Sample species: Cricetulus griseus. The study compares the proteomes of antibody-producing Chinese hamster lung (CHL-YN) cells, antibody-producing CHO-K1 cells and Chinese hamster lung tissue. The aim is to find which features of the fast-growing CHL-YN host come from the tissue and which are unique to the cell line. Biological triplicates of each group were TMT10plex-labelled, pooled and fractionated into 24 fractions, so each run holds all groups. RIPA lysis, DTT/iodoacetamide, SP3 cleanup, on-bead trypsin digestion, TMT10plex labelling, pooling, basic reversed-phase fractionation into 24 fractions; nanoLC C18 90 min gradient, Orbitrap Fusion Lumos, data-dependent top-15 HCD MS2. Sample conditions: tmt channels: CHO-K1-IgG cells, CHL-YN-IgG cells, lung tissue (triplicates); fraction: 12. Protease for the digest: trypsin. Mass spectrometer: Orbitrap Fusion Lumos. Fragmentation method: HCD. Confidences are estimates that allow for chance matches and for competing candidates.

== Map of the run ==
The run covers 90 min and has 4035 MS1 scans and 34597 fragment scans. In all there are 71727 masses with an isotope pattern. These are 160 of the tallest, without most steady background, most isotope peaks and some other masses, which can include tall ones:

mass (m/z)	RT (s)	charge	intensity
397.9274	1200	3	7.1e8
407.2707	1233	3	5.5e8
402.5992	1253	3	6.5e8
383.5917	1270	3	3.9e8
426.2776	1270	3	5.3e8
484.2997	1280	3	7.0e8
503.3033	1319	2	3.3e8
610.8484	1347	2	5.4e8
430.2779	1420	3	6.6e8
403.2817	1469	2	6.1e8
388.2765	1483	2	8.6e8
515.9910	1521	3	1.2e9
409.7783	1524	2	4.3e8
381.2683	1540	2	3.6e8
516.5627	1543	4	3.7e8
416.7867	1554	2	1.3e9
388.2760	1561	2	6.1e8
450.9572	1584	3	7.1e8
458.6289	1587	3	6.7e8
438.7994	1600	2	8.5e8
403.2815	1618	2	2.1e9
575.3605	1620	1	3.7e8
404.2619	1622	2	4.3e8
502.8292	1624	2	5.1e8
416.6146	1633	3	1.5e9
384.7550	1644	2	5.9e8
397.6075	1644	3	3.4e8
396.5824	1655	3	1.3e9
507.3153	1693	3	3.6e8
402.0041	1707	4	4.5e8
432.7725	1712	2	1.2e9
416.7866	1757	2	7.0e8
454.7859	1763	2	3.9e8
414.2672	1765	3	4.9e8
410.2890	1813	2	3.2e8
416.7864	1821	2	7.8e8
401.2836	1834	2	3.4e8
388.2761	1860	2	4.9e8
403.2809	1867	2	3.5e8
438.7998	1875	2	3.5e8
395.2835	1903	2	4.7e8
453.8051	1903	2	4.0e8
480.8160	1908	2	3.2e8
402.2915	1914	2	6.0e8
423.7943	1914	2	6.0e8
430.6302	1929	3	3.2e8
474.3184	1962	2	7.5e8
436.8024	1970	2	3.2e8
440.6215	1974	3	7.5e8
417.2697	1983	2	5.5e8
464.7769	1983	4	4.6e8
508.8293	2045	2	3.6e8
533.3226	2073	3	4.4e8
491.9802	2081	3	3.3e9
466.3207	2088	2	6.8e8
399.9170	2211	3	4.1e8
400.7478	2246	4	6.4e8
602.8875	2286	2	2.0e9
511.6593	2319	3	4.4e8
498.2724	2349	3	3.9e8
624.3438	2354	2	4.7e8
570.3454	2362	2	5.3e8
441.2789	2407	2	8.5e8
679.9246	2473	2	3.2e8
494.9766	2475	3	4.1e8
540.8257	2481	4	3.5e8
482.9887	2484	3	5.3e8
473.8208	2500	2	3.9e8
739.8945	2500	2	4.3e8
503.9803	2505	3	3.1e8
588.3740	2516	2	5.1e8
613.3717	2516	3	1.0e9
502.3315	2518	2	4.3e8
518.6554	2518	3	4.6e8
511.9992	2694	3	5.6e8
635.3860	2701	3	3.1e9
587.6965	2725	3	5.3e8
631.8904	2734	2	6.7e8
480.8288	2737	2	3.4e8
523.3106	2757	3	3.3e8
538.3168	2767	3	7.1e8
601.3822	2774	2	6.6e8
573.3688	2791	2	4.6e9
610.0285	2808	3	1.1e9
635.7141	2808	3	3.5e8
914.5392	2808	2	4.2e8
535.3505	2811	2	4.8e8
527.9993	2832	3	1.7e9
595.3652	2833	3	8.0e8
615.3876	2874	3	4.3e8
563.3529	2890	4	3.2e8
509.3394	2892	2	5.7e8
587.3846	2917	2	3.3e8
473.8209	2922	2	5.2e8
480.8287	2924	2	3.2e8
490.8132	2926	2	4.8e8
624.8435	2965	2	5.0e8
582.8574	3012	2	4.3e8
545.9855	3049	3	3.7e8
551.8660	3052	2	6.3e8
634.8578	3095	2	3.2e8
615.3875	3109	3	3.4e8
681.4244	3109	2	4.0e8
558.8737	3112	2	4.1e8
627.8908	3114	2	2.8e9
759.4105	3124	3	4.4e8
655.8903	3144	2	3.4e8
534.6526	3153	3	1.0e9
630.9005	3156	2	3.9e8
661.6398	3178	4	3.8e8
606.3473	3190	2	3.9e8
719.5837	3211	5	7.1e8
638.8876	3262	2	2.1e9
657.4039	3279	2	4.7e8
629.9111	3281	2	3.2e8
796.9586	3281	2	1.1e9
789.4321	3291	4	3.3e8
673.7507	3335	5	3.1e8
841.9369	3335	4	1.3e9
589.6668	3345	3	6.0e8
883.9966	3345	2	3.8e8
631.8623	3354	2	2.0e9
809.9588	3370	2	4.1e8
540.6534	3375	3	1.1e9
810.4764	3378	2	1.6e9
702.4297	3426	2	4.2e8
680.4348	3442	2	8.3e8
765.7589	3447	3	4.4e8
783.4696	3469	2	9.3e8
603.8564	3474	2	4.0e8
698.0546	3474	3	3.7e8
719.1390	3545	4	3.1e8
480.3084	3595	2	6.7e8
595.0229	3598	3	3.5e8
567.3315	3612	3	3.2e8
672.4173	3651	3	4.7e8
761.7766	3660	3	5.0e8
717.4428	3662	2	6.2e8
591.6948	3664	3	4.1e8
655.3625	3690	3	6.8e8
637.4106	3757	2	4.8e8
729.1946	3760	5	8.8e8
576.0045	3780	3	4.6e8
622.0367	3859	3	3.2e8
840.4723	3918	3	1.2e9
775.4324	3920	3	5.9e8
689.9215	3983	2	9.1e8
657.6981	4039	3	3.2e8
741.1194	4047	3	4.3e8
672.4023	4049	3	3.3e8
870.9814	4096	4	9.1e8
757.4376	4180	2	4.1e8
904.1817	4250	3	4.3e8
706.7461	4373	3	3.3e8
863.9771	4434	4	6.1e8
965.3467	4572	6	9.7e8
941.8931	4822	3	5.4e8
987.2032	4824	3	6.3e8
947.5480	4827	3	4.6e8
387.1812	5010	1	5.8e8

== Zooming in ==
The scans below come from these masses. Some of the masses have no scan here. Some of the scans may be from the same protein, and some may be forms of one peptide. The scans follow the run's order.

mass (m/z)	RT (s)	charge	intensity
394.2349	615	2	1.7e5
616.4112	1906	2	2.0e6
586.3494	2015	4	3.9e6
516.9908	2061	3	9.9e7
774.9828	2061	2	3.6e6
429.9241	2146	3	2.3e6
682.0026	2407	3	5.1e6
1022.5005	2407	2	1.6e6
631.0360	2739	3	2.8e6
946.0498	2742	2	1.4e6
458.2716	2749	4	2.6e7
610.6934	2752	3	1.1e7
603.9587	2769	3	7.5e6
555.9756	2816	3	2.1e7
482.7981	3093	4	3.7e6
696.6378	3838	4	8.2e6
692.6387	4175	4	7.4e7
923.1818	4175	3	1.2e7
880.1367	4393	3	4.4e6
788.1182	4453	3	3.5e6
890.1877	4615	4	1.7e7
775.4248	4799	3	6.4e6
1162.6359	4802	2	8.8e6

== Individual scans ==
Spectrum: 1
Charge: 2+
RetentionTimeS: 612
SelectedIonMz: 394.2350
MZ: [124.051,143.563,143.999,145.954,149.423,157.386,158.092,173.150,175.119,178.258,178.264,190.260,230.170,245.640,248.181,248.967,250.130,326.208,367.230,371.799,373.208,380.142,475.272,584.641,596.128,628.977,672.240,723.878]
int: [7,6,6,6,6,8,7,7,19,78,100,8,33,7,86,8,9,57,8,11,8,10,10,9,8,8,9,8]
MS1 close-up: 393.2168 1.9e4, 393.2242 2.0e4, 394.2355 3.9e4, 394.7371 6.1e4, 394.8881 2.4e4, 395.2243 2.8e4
Rank 1: no confident match

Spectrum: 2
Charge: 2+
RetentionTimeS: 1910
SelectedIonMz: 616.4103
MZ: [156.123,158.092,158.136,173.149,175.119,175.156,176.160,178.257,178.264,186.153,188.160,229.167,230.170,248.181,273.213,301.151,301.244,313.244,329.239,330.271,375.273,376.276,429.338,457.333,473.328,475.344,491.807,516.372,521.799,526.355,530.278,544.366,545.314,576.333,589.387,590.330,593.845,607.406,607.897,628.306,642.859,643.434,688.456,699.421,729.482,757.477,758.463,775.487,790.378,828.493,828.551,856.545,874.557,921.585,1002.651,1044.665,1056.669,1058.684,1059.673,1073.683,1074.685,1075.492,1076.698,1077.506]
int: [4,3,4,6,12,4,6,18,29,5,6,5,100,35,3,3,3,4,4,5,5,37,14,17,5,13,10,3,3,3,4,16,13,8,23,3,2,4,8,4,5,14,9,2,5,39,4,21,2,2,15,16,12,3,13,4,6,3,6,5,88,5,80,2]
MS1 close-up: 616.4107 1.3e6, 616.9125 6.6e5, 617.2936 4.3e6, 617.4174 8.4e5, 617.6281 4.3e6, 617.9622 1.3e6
Rank 1: K(tmt)VSVNVK(tmt)
Est. probability: 75%
Competing matches: (tmt)-KVSVNVK(tmt) [20%]
Positional isomers that this scan does not fully resolve.
From: Caveolae associated 1 (Cavin1, G3HLX0)
Assignments, assuming the first:
mz,ion
230.170,whole tag
301.151,internal SVN
330.271,a1
376.276,y1
429.338,a2
457.333,b2
475.344,y2
516.372,a3
526.355,b3-H2O
544.366,b3
589.387,y3
607.406,precursor-H2O^2+
607.897,precursor-NH3^2+
643.434,b4
688.456,y4
729.482,a5
757.477,b5
758.463,y5-NH3
775.487,y5
828.551,a6
856.545,b6
874.557,y6

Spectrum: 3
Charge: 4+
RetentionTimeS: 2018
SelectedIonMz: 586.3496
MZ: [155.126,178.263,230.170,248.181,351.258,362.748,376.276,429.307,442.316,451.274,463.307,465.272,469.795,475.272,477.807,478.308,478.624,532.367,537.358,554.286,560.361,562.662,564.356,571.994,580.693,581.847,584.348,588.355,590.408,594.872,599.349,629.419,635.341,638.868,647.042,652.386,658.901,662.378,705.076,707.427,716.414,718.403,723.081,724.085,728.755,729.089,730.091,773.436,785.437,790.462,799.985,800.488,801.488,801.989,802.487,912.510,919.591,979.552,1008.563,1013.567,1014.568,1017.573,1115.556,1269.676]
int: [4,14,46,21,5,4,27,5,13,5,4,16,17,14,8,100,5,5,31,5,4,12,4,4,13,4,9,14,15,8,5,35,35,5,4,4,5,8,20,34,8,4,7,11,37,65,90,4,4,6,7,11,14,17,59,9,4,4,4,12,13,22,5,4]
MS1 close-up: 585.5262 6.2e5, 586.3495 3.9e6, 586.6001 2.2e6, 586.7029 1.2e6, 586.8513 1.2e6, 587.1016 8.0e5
Rank 1: (tmt)-GTSLQGRPQDSK(tmt)PGVK(tmt)
Est. probability: 99%
From: RNA-binding protein 33 (A0A8C2MVV9)
Assignments:
mz,ion
230.170,whole tag
376.276,y1
465.272,b7^2+
475.272,b3
532.367,y3
537.358,y6^2+
560.361,a4
571.994,b12^3+
581.847,precursor-H2O^4+
588.355,b4
594.872,y7^2+
629.419,y4
635.341,b10^2+
652.386,y14^3+
658.901,y8^2+
707.427,y9^2+
716.414,b5
773.436,b6
785.437,internal PQDSK(tmt)
912.510,b7-NH3
1269.676,b10

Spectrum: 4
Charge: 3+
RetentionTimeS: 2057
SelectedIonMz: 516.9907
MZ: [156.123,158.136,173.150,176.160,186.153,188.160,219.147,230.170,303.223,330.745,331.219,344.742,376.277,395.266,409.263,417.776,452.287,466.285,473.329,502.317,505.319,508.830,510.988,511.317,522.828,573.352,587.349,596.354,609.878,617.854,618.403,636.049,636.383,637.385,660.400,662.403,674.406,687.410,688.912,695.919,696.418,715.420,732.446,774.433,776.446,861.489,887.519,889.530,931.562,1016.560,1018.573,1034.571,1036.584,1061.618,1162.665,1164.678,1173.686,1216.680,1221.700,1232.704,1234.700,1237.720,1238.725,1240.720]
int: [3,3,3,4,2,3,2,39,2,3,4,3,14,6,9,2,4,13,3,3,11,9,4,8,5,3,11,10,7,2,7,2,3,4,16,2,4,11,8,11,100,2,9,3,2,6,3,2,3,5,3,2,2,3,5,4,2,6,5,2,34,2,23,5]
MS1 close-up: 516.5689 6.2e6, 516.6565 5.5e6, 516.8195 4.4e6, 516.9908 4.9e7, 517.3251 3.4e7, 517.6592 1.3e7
Rank 1: (tmt)-TK(tmt)ENLEK(tmt)
Est. probability: 99%
From: Caveolae associated 1 (Cavin1, G3HLX0)
Assignments:
mz,ion
230.170,whole tag
303.223,a1
331.219,b1
344.742,b2^2+
376.277,y1
409.263,b3^2+
466.285,b4^2+
505.319,y2
510.988,precursor-H2O^3+
511.317,precursor-NH3^3+
522.828,b5^2+
587.349,b6^2+
609.878,y6^2+
618.403,y3
715.420,y4-NH3
732.446,y4
861.489,y5
931.562,b4
1173.686,b6

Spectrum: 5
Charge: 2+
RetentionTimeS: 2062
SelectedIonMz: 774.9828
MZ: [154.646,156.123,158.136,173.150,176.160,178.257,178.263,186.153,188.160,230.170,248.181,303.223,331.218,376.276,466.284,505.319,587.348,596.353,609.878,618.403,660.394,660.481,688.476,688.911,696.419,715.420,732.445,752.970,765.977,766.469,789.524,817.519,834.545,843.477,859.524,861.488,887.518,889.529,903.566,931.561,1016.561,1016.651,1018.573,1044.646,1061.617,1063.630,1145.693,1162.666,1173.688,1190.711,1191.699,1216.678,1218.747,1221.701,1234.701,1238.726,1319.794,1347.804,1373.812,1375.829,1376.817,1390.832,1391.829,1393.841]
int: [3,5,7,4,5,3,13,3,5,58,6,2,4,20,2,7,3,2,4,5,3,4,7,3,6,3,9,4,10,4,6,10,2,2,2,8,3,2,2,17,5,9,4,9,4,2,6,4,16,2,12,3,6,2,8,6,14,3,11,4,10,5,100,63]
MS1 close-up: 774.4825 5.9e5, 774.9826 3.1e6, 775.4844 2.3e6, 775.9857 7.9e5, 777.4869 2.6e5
Same neutral mass as scan 4, in a different charge state and at about the same time. Shared peaks include that scan's b6, b6^2+, y1, y2, y3, y4, y5 and y6^2+.
Rank 1: (tmt)-TK(tmt)ENLEK(tmt)
Est. probability: 99%
From: Caveolae associated 1 (Cavin1, G3HLX0)
Assignments:
mz,ion
230.170,whole tag
303.223,a1
331.218,b1
376.276,y1
466.284,b4^2+
505.319,y2
587.348,b6^2+
609.878,y6^2+
618.403,y3
660.481,a2
688.476,b2
715.420,y4-NH3
732.445,y4
765.977,precursor-H2O^2+
766.469,precursor-NH3^2+
789.524,a3
817.519,b3
843.477,y5-H2O
861.488,y5
903.566,a4
931.561,b4
1016.651,a5
1044.646,b5
1145.693,a6
1173.688,b6
1218.747,y6

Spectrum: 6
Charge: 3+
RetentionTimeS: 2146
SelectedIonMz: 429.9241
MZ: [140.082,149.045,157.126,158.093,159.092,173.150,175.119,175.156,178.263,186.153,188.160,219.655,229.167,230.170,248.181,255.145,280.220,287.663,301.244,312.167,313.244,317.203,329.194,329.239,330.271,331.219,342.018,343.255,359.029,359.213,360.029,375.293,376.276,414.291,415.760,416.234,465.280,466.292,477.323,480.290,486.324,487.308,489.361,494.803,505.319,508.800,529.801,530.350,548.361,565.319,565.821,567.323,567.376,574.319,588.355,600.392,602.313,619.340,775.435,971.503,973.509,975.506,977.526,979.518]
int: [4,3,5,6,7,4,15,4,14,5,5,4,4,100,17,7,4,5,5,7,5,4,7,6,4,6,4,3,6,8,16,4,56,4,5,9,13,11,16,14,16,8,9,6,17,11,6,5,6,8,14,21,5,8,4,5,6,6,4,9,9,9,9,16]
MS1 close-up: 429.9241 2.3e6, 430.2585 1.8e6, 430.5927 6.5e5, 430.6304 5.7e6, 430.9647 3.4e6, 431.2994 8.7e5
Rank 1: (tmt)-EGWK(tmt)GPR
Est. probability: 98%
From: DAZ-associated protein 1 (H671_5g15033, A0A061HYL3)
Assignments:
mz,ion
158.093,y1-NH3
159.092,imm(W)
175.119,y1
230.170,whole tag
255.145,y2-NH3
312.167,y3-NH3
329.194,y3
331.219,a1
359.213,b1
416.234,b2
465.280,y6^2+
480.290,b4^2+
508.800,b5^2+
574.319,a3
602.313,b3

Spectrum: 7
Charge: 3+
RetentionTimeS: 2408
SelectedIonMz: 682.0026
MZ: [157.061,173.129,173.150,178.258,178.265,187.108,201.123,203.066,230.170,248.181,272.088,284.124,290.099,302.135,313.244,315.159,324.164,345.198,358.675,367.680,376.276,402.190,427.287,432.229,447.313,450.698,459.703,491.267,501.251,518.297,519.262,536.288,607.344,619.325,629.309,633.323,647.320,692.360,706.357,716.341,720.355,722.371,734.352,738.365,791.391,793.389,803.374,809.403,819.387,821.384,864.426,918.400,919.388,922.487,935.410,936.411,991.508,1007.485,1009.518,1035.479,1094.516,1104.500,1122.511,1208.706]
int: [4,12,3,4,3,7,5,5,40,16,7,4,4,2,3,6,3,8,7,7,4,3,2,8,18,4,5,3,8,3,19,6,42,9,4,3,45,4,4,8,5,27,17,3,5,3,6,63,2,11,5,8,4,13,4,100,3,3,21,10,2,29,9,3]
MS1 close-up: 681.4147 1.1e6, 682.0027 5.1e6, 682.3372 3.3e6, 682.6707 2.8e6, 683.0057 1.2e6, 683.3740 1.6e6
Rank 1: (tmt)-DSSQSSDVSLSDC(cam)K(tmt)A
Est. probability: 99%
From: Ig-like domain-containing protein (A0A8C2LBJ2)
Assignments:
mz,ion
173.129,internal SL-CO
187.108,internal VS
201.123,internal SL
203.066,internal SD
230.170,whole tag
272.088,internal SSD-H2O
284.124,internal SDV-H2O
290.099,internal SSD
302.135,internal SDV
345.198,b1
432.229,b2
447.313,y2
491.267,a3
501.251,b3-H2O
518.297,internal C(cam)K(tmt)
519.262,b3
607.344,y3
619.325,a4
629.309,b4-H2O
633.323,internal DC(cam)K(tmt)
647.320,b4
706.357,a5
716.341,b5-H2O
720.355,internal SDC(cam)K(tmt)
722.371,y4
734.352,b5
791.391,y5-H2O
793.389,a6
803.374,b6-H2O
809.403,y5
821.384,b6
918.400,b7-H2O
919.388,b7-NH3
922.487,y6
936.411,b7
991.508,y7-H2O
1007.485,a8
1009.518,y7
1035.479,b8
1094.516,a9
1104.500,b9-H2O
1122.511,b9

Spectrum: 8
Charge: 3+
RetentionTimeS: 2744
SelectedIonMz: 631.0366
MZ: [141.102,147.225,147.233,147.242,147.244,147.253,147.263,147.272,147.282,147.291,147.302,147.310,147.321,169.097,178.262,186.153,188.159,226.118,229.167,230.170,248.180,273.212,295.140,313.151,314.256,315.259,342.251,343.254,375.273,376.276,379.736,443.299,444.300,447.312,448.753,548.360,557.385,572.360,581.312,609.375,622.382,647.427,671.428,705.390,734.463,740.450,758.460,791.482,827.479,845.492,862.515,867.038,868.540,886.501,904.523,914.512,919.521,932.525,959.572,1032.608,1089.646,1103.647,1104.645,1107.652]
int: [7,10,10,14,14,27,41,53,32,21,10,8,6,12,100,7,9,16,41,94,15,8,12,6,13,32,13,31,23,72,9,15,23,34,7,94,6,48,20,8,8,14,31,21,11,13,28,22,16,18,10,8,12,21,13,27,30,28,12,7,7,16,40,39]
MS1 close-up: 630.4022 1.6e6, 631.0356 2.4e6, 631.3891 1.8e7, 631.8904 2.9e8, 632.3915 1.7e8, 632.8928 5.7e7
Rank 1: (tmt)-ITQVSSSPAGSVTAK(tmt)
Est. probability: 99%
From: PTB domain-containing engulfment adapter protein 1 (H671_2g5668, A0A061IF67)
Assignments:
mz,ion
226.118,internal PAG
230.170,whole tag
313.151,internal SPAG
315.259,a1
343.254,b1
376.276,y1
444.300,b2
447.312,y2
548.360,y3
572.360,b3
647.427,y4
671.428,b4
734.463,y5
740.450,b5-H2O
758.460,b5
791.482,y6
827.479,b6-H2O
845.492,b6
862.515,y7
914.512,b7-H2O
932.525,b7
959.572,y8

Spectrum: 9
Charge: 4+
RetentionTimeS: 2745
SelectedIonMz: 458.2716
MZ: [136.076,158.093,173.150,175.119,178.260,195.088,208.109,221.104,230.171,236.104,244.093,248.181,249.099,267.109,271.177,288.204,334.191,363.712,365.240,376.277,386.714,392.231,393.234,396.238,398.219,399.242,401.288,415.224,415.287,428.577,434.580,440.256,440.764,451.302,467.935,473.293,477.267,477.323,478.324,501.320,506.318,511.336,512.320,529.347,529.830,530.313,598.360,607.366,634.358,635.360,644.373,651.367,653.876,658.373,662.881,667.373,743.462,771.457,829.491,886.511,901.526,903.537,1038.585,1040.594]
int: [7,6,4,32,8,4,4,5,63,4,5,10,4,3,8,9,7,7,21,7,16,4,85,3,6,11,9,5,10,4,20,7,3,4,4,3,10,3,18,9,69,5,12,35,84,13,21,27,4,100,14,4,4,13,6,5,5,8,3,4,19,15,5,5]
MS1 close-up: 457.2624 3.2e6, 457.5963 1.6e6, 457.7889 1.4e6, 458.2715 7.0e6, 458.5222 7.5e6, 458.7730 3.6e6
Rank 1: (tmt)-YLEHGK(tmt)DQLLR
Est. probability: 99%
From: Ig-like domain-containing protein (A0A8C2LBJ2)
Assignments:
mz,ion
136.076,imm(Y)
158.093,y1-NH3
175.119,y1
195.088,internal HG
230.171,whole tag
244.093,internal DQ
249.099,internal EH-H2O
267.109,internal EH
271.177,y2-NH3
288.204,y2
365.240,a1
386.714,b4^2+
393.234,b1
396.238,b6^3+
399.242,y8^3+
401.288,y3
415.224,b5^2+
415.287,internal GK(tmt)
434.580,b7^3+
473.293,internal K(tmt)D
477.267,b8^3+
478.324,a2
501.320,y6^2+
506.318,b2
511.336,y4-H2O
512.320,y4-NH3
529.347,y4
529.830,y7^2+
530.313,internal GK(tmt)D
598.360,y8^2+
607.366,a3
635.360,b3
644.373,y5
651.367,b7^2+
653.876,y9-H2O^2+
658.373,internal GK(tmt)DQ
662.881,y9^2+
667.373,internal HGK(tmt)D

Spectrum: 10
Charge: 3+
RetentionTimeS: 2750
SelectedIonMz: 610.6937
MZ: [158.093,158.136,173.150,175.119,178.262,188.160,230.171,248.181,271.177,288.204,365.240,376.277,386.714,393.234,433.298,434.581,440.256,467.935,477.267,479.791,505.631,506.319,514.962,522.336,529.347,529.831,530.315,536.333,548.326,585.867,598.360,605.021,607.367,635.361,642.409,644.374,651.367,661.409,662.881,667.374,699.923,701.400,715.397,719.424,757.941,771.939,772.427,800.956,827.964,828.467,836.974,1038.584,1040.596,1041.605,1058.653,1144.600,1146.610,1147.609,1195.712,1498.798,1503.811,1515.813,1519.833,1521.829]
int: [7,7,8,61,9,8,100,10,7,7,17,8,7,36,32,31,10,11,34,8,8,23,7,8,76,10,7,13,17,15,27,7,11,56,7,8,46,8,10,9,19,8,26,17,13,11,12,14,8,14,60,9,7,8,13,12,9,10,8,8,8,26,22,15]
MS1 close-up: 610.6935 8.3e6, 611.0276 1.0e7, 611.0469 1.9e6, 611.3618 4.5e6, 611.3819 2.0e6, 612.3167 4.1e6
Same neutral mass as scan 9, at another charge and at about the same time. The peaks in common include that scan's b7^2+, y1, y2, y4, y5, y7^2+, y8^2+ and y9^2+.
Rank 1: (tmt)-YLEHGK(tmt)DQLLR
Est. probability: 99%
From: Ig-like domain-containing protein (A0A8C2LBJ2)
Assignments:
mz,ion
158.093,y1-NH3
175.119,y1
230.171,whole tag
271.177,y2-NH3
288.204,y2
365.240,a1
386.714,b4^2+
393.234,b1
506.319,b2
529.347,y4
529.831,y7^2+
530.315,internal GK(tmt)D
598.360,y8^2+
605.021,precursor-NH3^3+
607.367,a3
635.361,b3
644.374,y5
651.367,b7^2+
662.881,y9^2+
667.374,internal HGK(tmt)D
715.397,b8^2+
719.424,y10^2+
771.939,b9^2+
772.427,b4
1058.653,y7
1195.712,y8

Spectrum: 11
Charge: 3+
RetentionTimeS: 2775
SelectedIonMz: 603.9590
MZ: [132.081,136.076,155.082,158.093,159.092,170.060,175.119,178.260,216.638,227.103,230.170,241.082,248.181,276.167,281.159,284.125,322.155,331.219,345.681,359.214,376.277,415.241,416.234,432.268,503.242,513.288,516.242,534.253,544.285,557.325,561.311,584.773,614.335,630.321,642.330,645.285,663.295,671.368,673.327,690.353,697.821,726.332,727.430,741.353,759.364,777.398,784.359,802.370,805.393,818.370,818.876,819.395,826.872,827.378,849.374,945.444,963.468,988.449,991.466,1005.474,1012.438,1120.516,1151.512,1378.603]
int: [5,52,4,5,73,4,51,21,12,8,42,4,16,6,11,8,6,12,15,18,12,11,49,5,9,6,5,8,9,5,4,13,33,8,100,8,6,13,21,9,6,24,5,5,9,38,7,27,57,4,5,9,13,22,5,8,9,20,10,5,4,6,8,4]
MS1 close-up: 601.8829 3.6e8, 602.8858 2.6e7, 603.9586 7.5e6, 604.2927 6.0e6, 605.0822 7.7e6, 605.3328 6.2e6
Rank 1: (tmt)-EGPEYWEEETRR
Est. probability: 99%
From: Ig-like domain-containing protein (A0A8C2LBJ2)
Assignments:
mz,ion
136.076,imm(Y)
155.082,internal GP
158.093,y1-NH3
159.092,imm(W)
175.119,y1
216.638,y3^2+
227.103,internal PE
230.170,whole tag
281.159,y4^2+
284.125,internal GPE
331.219,y2
345.681,y5^2+
359.214,b1
415.241,y3-NH3
416.234,b2
432.268,y3
503.242,y7^2+
513.288,b3
516.242,internal EETR
544.285,y4-NH3
561.311,y4
584.773,y8^2+
614.335,a4
642.330,b4
673.327,y5-NH3
690.353,y5
697.821,y10^2+
726.332,y11^2+
777.398,a5
802.370,y6-NH3
805.393,b5
819.395,y6
988.449,y7-NH3
991.466,b6
1005.474,y7
1120.516,b7
1151.512,y8-NH3
1378.603,b9

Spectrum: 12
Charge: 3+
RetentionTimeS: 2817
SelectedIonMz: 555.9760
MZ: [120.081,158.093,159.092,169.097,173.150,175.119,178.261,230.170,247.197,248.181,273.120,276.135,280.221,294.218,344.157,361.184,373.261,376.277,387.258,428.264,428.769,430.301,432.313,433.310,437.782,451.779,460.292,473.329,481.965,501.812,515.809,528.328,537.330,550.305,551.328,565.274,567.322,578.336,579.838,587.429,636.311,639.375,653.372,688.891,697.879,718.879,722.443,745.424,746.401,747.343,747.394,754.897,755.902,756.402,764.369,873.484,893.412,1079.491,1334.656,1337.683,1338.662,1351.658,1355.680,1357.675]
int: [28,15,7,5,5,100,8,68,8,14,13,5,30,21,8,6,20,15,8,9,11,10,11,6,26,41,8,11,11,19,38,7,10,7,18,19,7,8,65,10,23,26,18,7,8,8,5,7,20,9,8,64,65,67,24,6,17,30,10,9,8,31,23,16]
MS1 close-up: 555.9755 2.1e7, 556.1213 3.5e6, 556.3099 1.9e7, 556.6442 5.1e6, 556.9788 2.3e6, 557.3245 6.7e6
Rank 1: (tmt)-K(tmt)WEQAGFADR
Est. probability: 99%
From: Ig-like domain-containing protein (A0A8C2LBJ2)
Assignments:
mz,ion
120.081,imm(F)
158.093,y1-NH3
159.092,imm(W)
175.119,y1
230.170,whole tag
273.120,y2-NH3
276.135,internal AGF
294.218,b1^2+
344.157,y3-NH3
361.184,y3
387.258,b2^2+
451.779,b3^2+
515.809,b4^2+
550.305,precursor-NH3^3+
551.328,b5^2+
565.274,y5
579.838,b6^2+
587.429,b1
636.311,y6
653.372,b7^2+
688.891,b8^2+
746.401,b9^2+
747.343,y7-NH3
764.369,y7
893.412,y8
1079.491,y9

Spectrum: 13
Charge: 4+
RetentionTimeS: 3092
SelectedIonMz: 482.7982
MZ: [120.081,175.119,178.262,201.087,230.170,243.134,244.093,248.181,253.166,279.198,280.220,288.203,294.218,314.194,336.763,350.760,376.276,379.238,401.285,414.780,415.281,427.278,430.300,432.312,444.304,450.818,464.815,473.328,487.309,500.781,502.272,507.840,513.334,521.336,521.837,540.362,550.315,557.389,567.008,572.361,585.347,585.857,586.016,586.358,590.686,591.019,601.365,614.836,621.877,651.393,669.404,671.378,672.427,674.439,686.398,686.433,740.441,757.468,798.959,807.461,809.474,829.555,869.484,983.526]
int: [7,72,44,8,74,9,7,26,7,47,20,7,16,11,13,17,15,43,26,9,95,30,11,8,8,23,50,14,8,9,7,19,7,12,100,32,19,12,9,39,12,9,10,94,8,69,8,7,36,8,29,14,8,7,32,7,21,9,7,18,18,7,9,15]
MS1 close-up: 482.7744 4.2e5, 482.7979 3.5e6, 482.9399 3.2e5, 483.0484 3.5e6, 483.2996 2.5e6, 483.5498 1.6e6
Rank 1: (tmt)-K(tmt)LEVNEAELLRR
Est. probability: 99%
From: Caveolae associated 1 (Cavin1, G3HLX0)
Assignments:
mz,ion
175.119,y1
201.087,internal EA
230.170,whole tag
243.134,internal LE
244.093,internal NE
279.198,y4^2+
294.218,b1^2+
314.194,y2-NH3
350.760,b2^2+
379.238,y6^2+
415.281,b3^2+
427.278,y3-NH3
444.304,y3
464.815,b4^2+
500.781,y8^2+
521.837,b5^2+
540.362,y4-NH3
550.315,y9^2+
557.389,y4
586.358,b6^2+
614.836,y10^2+
621.877,b7^2+
669.404,y5-NH3
671.378,y11^2+
686.398,b8^2+
686.433,y5
740.441,y6-NH3
757.468,y6
829.555,b3
869.484,y7-NH3
983.526,y8-NH3

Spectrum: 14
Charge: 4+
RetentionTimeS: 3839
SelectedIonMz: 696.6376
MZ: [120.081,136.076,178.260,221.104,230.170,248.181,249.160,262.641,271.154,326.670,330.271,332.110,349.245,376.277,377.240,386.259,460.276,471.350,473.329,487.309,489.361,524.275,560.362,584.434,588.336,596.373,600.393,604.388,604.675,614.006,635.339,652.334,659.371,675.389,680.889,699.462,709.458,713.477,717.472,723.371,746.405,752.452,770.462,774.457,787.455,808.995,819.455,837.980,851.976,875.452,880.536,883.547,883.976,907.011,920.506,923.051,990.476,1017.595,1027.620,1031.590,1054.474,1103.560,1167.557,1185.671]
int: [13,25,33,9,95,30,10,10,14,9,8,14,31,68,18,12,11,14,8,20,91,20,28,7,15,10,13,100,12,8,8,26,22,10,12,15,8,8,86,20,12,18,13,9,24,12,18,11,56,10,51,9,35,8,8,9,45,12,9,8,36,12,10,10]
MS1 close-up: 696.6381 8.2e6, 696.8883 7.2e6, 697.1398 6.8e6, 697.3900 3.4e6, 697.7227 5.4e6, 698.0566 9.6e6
Rank 1: (tmt)-FM(ox)QASEDLLK(tmt)EHYIDLK(tmt)
Est. probability: 99%
From: Nucleoside diphosphate kinase (LOC100765914, G3HBD4)
Assignments:
mz,ion
120.081,imm(F)
136.076,imm(Y)
230.170,whole tag
332.110,internal SED
349.245,a1
376.277,y1
377.240,b1
460.276,b2-CH4SO
471.350,y2-H2O
487.309,internal K(tmt)E
489.361,y2
524.275,b2
584.434,internal LLK(tmt)
588.336,b3-CH4SO
600.393,internal LK(tmt)E
604.388,y3
635.339,b12^3+
652.334,b3
659.371,b4-CH4SO
699.462,y4-H2O
713.477,internal LLK(tmt)E
717.472,y4
723.371,b4
746.405,b5-CH4SO
752.452,y8^2+
808.995,y9^2+
819.455,b10^2+
875.452,b6-CH4SO
880.536,y5
883.976,b11^2+
923.051,y11^2+
990.476,b7-CH4SO
1017.595,y6
1054.474,b7
1103.560,b8-CH4SO
1167.557,b8

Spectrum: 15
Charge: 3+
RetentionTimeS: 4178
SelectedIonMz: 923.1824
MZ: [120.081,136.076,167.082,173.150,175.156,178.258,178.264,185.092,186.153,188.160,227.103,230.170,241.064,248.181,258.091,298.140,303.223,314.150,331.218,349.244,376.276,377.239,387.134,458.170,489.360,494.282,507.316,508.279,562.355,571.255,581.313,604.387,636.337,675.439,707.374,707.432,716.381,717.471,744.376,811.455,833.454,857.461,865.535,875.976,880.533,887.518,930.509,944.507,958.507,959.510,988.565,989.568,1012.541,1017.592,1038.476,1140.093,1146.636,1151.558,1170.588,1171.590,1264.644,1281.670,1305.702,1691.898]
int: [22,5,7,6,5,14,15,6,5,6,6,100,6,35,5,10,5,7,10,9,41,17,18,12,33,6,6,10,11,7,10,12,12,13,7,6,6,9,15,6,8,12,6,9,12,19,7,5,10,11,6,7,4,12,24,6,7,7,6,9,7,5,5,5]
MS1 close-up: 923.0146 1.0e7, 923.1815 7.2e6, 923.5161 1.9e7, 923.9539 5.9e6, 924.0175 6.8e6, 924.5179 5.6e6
Relative to scan 14, the neutral mass is about 16.00 Da lighter. Shared peaks include that scan's b1, y1, y2, y3, y4, y5 and y6. Shifted by that mass: that scan's b2 to 508.279, b3 to 636.337, b4 to 707.374, b7 to 1038.476, b8 to 1151.558.
Rank 1: (tmt)-FMQASEDLLK(tmt)EHYIDLK(tmt)
Est. probability: 99%
From: Nucleoside diphosphate kinase (LOC100765914, G3HBD4)
Assignments:
mz,ion
120.081,imm(F)
136.076,imm(Y)
230.170,whole tag
349.244,a1
376.276,y1
377.239,b1
489.360,y2
508.279,b2
604.387,y3
636.337,b3
707.374,b4
717.471,y4
811.455,b10^2+
865.535,y10^2+
875.976,b11^2+
880.533,y5
944.507,b12^2+
1017.592,y6
1038.476,b7
1140.093,b15^2+
1146.636,y7
1151.558,b8
1264.644,b9
Probable co-eluting peptide: (tmt)-TYSYLTPDLWK(tmt) (2+), giving b2 494.282, y2 562.355, b3 581.313, y3 675.439, b4 744.376, b5 857.461, y5 887.518, b6 958.507, y6 988.565, b8 1170.588

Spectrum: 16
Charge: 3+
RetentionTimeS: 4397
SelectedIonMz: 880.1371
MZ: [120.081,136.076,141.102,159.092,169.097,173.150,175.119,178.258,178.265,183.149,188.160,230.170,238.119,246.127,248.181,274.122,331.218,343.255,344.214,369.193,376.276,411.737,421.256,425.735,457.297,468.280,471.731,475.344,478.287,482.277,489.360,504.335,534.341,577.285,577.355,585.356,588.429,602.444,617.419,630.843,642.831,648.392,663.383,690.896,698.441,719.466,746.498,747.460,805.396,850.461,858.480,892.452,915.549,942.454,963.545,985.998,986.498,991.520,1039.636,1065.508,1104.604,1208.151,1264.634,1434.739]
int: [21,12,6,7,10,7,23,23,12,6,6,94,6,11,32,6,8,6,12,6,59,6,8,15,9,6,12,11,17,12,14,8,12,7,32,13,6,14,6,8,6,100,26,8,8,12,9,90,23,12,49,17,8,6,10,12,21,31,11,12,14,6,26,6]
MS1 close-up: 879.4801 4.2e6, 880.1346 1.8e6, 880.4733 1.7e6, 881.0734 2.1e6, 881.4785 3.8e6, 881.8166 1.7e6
Rank 1: (tmt)-TFVAVPASNSGLC(cam)IVNDELFVR with an M+1 precursor
Est. probability: 99%
From: Nuclear RNA export factor 1 (H671_3g9643, G3II27)
Assignments:
mz,ion
120.081,imm(F)
141.102,internal PA-CO
169.097,internal PA
175.119,y1
230.170,whole tag
246.127,internal LC(cam)-CO
274.122,internal LC(cam)
331.218,b1
421.256,y3
478.287,b2
534.341,y4
577.355,b3
648.392,b4
663.383,y5
719.466,a5
747.460,b5
892.452,y7
915.549,b7
986.498,y18-H2O^2+
991.520,y8
1104.604,y9
1264.634,y10
1434.739,y12

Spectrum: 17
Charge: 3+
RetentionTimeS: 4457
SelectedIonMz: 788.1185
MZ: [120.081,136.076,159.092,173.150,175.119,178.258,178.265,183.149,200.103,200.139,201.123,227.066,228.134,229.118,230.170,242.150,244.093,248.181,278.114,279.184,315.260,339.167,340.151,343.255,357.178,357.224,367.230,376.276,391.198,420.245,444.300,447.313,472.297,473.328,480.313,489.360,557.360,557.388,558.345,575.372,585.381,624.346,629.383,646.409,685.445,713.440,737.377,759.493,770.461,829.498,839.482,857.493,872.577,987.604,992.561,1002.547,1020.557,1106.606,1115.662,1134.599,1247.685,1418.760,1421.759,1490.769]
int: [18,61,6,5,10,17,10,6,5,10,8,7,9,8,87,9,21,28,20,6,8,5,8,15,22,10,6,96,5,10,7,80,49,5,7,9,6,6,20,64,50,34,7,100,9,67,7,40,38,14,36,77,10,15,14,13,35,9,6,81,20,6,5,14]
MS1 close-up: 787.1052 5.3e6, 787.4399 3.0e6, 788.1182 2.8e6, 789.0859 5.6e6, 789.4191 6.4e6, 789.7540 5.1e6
Rank 1: (tmt)-LEIQGSYNLQDLLAQAK(tmt)
Est. probability: 99%
From: Angiotensinogen (Agt, A0A9J7FMV8)
Assignments:
mz,ion
136.076,imm(Y)
200.103,internal AQ
200.139,internal NL-CO
201.123,internal DL-CO
228.134,internal NL
229.118,internal DL
230.170,whole tag
242.150,internal IQ
244.093,internal QD
278.114,internal YN
315.260,a1
343.255,b1
357.178,internal LQD
376.276,y1
391.198,internal YNL
444.300,a2
447.313,y2
472.297,b2
557.360,y3-H2O
557.388,a3
575.372,y3
585.381,b3
629.383,y4-NH3
646.409,y4
685.445,a4
713.440,b4
759.493,y5
770.461,b5
829.498,a6
839.482,b6-H2O
857.493,b6
872.577,y6
987.604,y7
992.561,a7
1002.547,b7-H2O
1020.557,b7
1106.606,a8
1115.662,y8
1134.599,b8
1247.685,b9
1490.769,b11

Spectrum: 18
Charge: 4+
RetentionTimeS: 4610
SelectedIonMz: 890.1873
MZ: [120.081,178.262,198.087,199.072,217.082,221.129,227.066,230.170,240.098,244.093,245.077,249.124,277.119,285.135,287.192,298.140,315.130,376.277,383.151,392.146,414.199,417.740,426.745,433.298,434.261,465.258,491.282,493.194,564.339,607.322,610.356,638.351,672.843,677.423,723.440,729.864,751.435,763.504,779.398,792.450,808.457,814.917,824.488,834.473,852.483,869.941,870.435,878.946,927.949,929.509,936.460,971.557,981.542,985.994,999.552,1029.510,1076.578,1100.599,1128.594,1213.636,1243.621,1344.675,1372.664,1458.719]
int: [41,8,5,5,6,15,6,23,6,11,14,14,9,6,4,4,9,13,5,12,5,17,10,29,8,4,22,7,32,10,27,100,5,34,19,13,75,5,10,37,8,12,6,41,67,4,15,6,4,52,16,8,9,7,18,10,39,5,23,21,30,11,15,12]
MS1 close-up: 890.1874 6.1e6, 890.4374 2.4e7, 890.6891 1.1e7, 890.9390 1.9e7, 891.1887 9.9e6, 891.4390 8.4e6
Rank 1: (tmt)-GFGFITFEDEQSVDQAVNMHFHDIMGK(tmt)
Est. probability: 99%
From: a variant or close relative of DAZ-associated protein 1 (H671_5g15033, A0A061HYL3)
Assignments:
mz,ion
120.081,imm(F)
217.082,internal ED-CO
221.129,internal TF-CO
227.066,internal ED-H2O
230.170,whole tag
244.093,internal DQ
245.077,internal ED
249.124,internal TF
277.119,internal FE
285.135,internal HF
287.192,b1
315.130,internal DQA
376.277,y1
383.151,internal NMH
392.146,internal FED
414.199,internal VDQA
433.298,y2
434.261,b2
465.258,y6^2+
491.282,b3
493.194,internal TFED
564.339,y3
607.322,y8^2+
610.356,a4
638.351,b4
672.843,y9^2+
677.423,y4
723.440,a5
729.864,y10^2+
751.435,b5
779.398,y11^2+
792.450,y5
814.917,y12^2+
824.488,a6
834.473,b6-H2O
852.483,b6
869.941,y13-H2O^2+
870.435,y13-NH3^2+
878.946,y13^2+
927.949,y14-NH3^2+
929.509,y6
936.460,y14^2+
971.557,a7
981.542,b7-H2O
985.994,y15^2+
999.552,b7
1029.510,y16^2+
1076.578,y7
1100.599,a8
1128.594,b8
1213.636,y8
1243.621,b9
1344.675,y9
1372.664,b10
1458.719,y10

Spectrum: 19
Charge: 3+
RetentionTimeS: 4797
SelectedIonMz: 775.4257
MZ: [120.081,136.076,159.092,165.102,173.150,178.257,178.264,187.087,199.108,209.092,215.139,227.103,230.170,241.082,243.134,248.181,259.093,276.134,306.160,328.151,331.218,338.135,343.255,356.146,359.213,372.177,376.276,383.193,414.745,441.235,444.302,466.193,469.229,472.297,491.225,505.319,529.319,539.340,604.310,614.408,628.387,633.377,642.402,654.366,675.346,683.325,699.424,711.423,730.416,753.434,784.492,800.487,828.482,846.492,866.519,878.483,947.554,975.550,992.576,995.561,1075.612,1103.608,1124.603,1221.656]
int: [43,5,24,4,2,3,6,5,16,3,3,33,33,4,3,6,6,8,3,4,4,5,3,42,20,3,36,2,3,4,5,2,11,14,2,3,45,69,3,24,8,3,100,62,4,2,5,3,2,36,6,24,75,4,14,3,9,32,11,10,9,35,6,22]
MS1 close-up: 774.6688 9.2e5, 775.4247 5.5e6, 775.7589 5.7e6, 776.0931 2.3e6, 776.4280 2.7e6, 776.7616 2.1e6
Rank 1: (tmt)-EIGLWFQPEELVDYK(tmt)
Est. probability: 99%
From: Nucleoside diphosphate kinase (LOC100765914, G3HBD4)
Assignments:
mz,ion
120.081,imm(F)
136.076,imm(Y)
159.092,imm(W)
199.108,internal PE-CO
209.092,internal PE-H2O
215.139,internal EL-CO
227.103,internal PE
230.170,whole tag
241.082,internal EE-H2O
243.134,internal EL
259.093,internal EE
276.134,internal FQ
331.218,a1
338.135,internal PEE-H2O
356.146,internal PEE
359.213,b1
372.177,internal EEL
376.276,y1
444.302,a2
469.229,internal PEEL
472.297,b2
529.319,b3
539.340,y2
614.408,a4
642.402,b4
654.366,y3
683.325,internal PEELVD
753.434,y4
800.487,a5
828.482,b5
866.519,y5
947.554,a6
975.550,b6
995.561,y6
1075.612,a7
1103.608,b7
1124.603,y7
1221.656,y8

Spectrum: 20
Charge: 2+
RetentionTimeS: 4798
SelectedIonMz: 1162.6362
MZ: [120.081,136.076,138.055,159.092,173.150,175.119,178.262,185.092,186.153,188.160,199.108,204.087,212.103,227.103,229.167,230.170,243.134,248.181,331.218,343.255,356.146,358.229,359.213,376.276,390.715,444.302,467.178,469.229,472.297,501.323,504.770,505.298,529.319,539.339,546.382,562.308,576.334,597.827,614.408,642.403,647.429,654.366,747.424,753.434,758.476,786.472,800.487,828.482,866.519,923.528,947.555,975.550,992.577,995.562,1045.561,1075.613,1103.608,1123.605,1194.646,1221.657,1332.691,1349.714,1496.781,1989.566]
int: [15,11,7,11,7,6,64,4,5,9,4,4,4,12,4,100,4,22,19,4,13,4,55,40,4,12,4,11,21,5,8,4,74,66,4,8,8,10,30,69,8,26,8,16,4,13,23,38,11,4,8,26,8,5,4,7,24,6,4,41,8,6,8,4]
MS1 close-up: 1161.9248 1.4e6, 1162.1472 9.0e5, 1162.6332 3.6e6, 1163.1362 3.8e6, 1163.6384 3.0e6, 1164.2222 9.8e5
Same neutral mass as scan 19, in a different charge state and at about the same time. Shared peaks include that scan's b7, y1, y2, y3, y4, y5, y6 and y8.
Rank 1: (tmt)-EIGLWFQPEELVDYK(tmt)
Est. probability: 99%
From: Nucleoside diphosphate kinase (LOC100765914, G3HBD4)
Assignments:
mz,ion
120.081,imm(F)
136.076,imm(Y)
159.092,imm(W)
199.108,internal PE-CO
227.103,internal PE
230.170,whole tag
243.134,internal EL
331.218,a1
356.146,internal PEE
359.213,b1
376.276,y1
444.302,a2
469.229,internal PEEL
472.297,b2
501.323,a3
529.319,b3
539.339,y2
614.408,a4
642.403,b4
654.366,y3
753.434,y4
800.487,a5
828.482,b5
866.519,y5
947.555,a6
975.550,b6
995.562,y6
1075.613,a7
1103.608,b7
1221.657,y8
1332.691,y9-NH3
1349.714,y9
1496.781,y10

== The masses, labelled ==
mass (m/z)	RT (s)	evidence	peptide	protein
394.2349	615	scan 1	unlabelled	-
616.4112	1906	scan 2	K(tmt)VSVNVK(tmt) (site uncertain)	Cavin1
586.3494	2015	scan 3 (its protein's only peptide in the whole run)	(tmt)-GTSLQGRPQDSK(tmt)PGVK(tmt)	RNA-binding protein 33 (A0A8C2MVV9) (rests on one peptide)
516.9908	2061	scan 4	(tmt)-TK(tmt)ENLEK(tmt)	Cavin1
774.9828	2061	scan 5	(tmt)-TK(tmt)ENLEK(tmt)	Cavin1
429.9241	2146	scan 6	(tmt)-EGWK(tmt)GPR	DAZ-associated protein 1 (A0A061HYL3)
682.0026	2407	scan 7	(tmt)-DSSQSSDVSLSDC(cam)K(tmt)A	Ig-like domain-containing protein (A0A8C2LBJ2)
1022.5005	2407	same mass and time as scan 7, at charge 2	(tmt)-DSSQSSDVSLSDC(cam)K(tmt)A	Ig-like domain-containing protein (A0A8C2LBJ2)
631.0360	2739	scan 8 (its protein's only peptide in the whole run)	(tmt)-ITQVSSSPAGSVTAK(tmt)	PTB domain-containing engulfment adapter protein 1 (A0A061IF67) (rests on one peptide)
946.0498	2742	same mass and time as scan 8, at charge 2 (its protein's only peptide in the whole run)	(tmt)-ITQVSSSPAGSVTAK(tmt)	PTB domain-containing engulfment adapter protein 1 (A0A061IF67) (rests on one peptide)
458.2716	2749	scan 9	(tmt)-YLEHGK(tmt)DQLLR	Ig-like domain-containing protein (A0A8C2LBJ2)
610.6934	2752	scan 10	(tmt)-YLEHGK(tmt)DQLLR	Ig-like domain-containing protein (A0A8C2LBJ2)
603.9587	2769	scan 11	(tmt)-EGPEYWEEETRR	Ig-like domain-containing protein (A0A8C2LBJ2)
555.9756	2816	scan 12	(tmt)-K(tmt)WEQAGFADR	Ig-like domain-containing protein (A0A8C2LBJ2)
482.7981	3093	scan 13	(tmt)-K(tmt)LEVNEAELLRR	Cavin1
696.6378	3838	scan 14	(tmt)-FM(ox)QASEDLLK(tmt)EHYIDLK(tmt)	Nucleoside diphosphate kinase (G3HBD4)
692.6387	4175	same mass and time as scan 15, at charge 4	(tmt)-FMQASEDLLK(tmt)EHYIDLK(tmt)	Nucleoside diphosphate kinase (G3HBD4)
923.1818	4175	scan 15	(tmt)-FMQASEDLLK(tmt)EHYIDLK(tmt)	Nucleoside diphosphate kinase (G3HBD4)
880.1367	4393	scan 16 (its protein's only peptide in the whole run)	(tmt)-TFVAVPASNSGLC(cam)IVNDELFVR with an M+1 precursor	Nuclear RNA export factor 1 (G3II27) (rests on one peptide)
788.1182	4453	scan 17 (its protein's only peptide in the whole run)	(tmt)-LEIQGSYNLQDLLAQAK(tmt)	Agt (rests on one peptide)
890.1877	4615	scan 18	(tmt)-GFGFITFEDEQSVDQAVNMHFHDIMGK(tmt)	a variant or close relative of DAZ-associated protein 1 (A0A061HYL3)
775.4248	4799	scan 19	(tmt)-EIGLWFQPEELVDYK(tmt)	Nucleoside diphosphate kinase (G3HBD4)
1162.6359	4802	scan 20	(tmt)-EIGLWFQPEELVDYK(tmt)	Nucleoside diphosphate kinase (G3HBD4)

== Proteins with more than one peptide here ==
- Scans 2, 4, 5 and 13: 3 peptides of Caveolae associated 1 (Cavin1, G3HLX0). These scans cover residues 118-124, 139-150 and 260-266 of its 391 residues.
- Scans 6 and 18: 2 peptides of DAZ-associated protein 1 (H671_5g15033, A0A061HYL3) or of its close relatives.
- Scans 7, 9, 10, 11 and 12: 4 peptides of Ig-like domain-containing protein (A0A8C2LBJ2). These scans cover residues 119-130, 210-219, 235-245 and 390-404 of its 404 residues.
- Scans 14, 15, 19 and 20: 2 peptides of Nucleoside diphosphate kinase (LOC100765914, G3HBD4). These scans cover residues 40-56 and 129-143 of its 152 residues.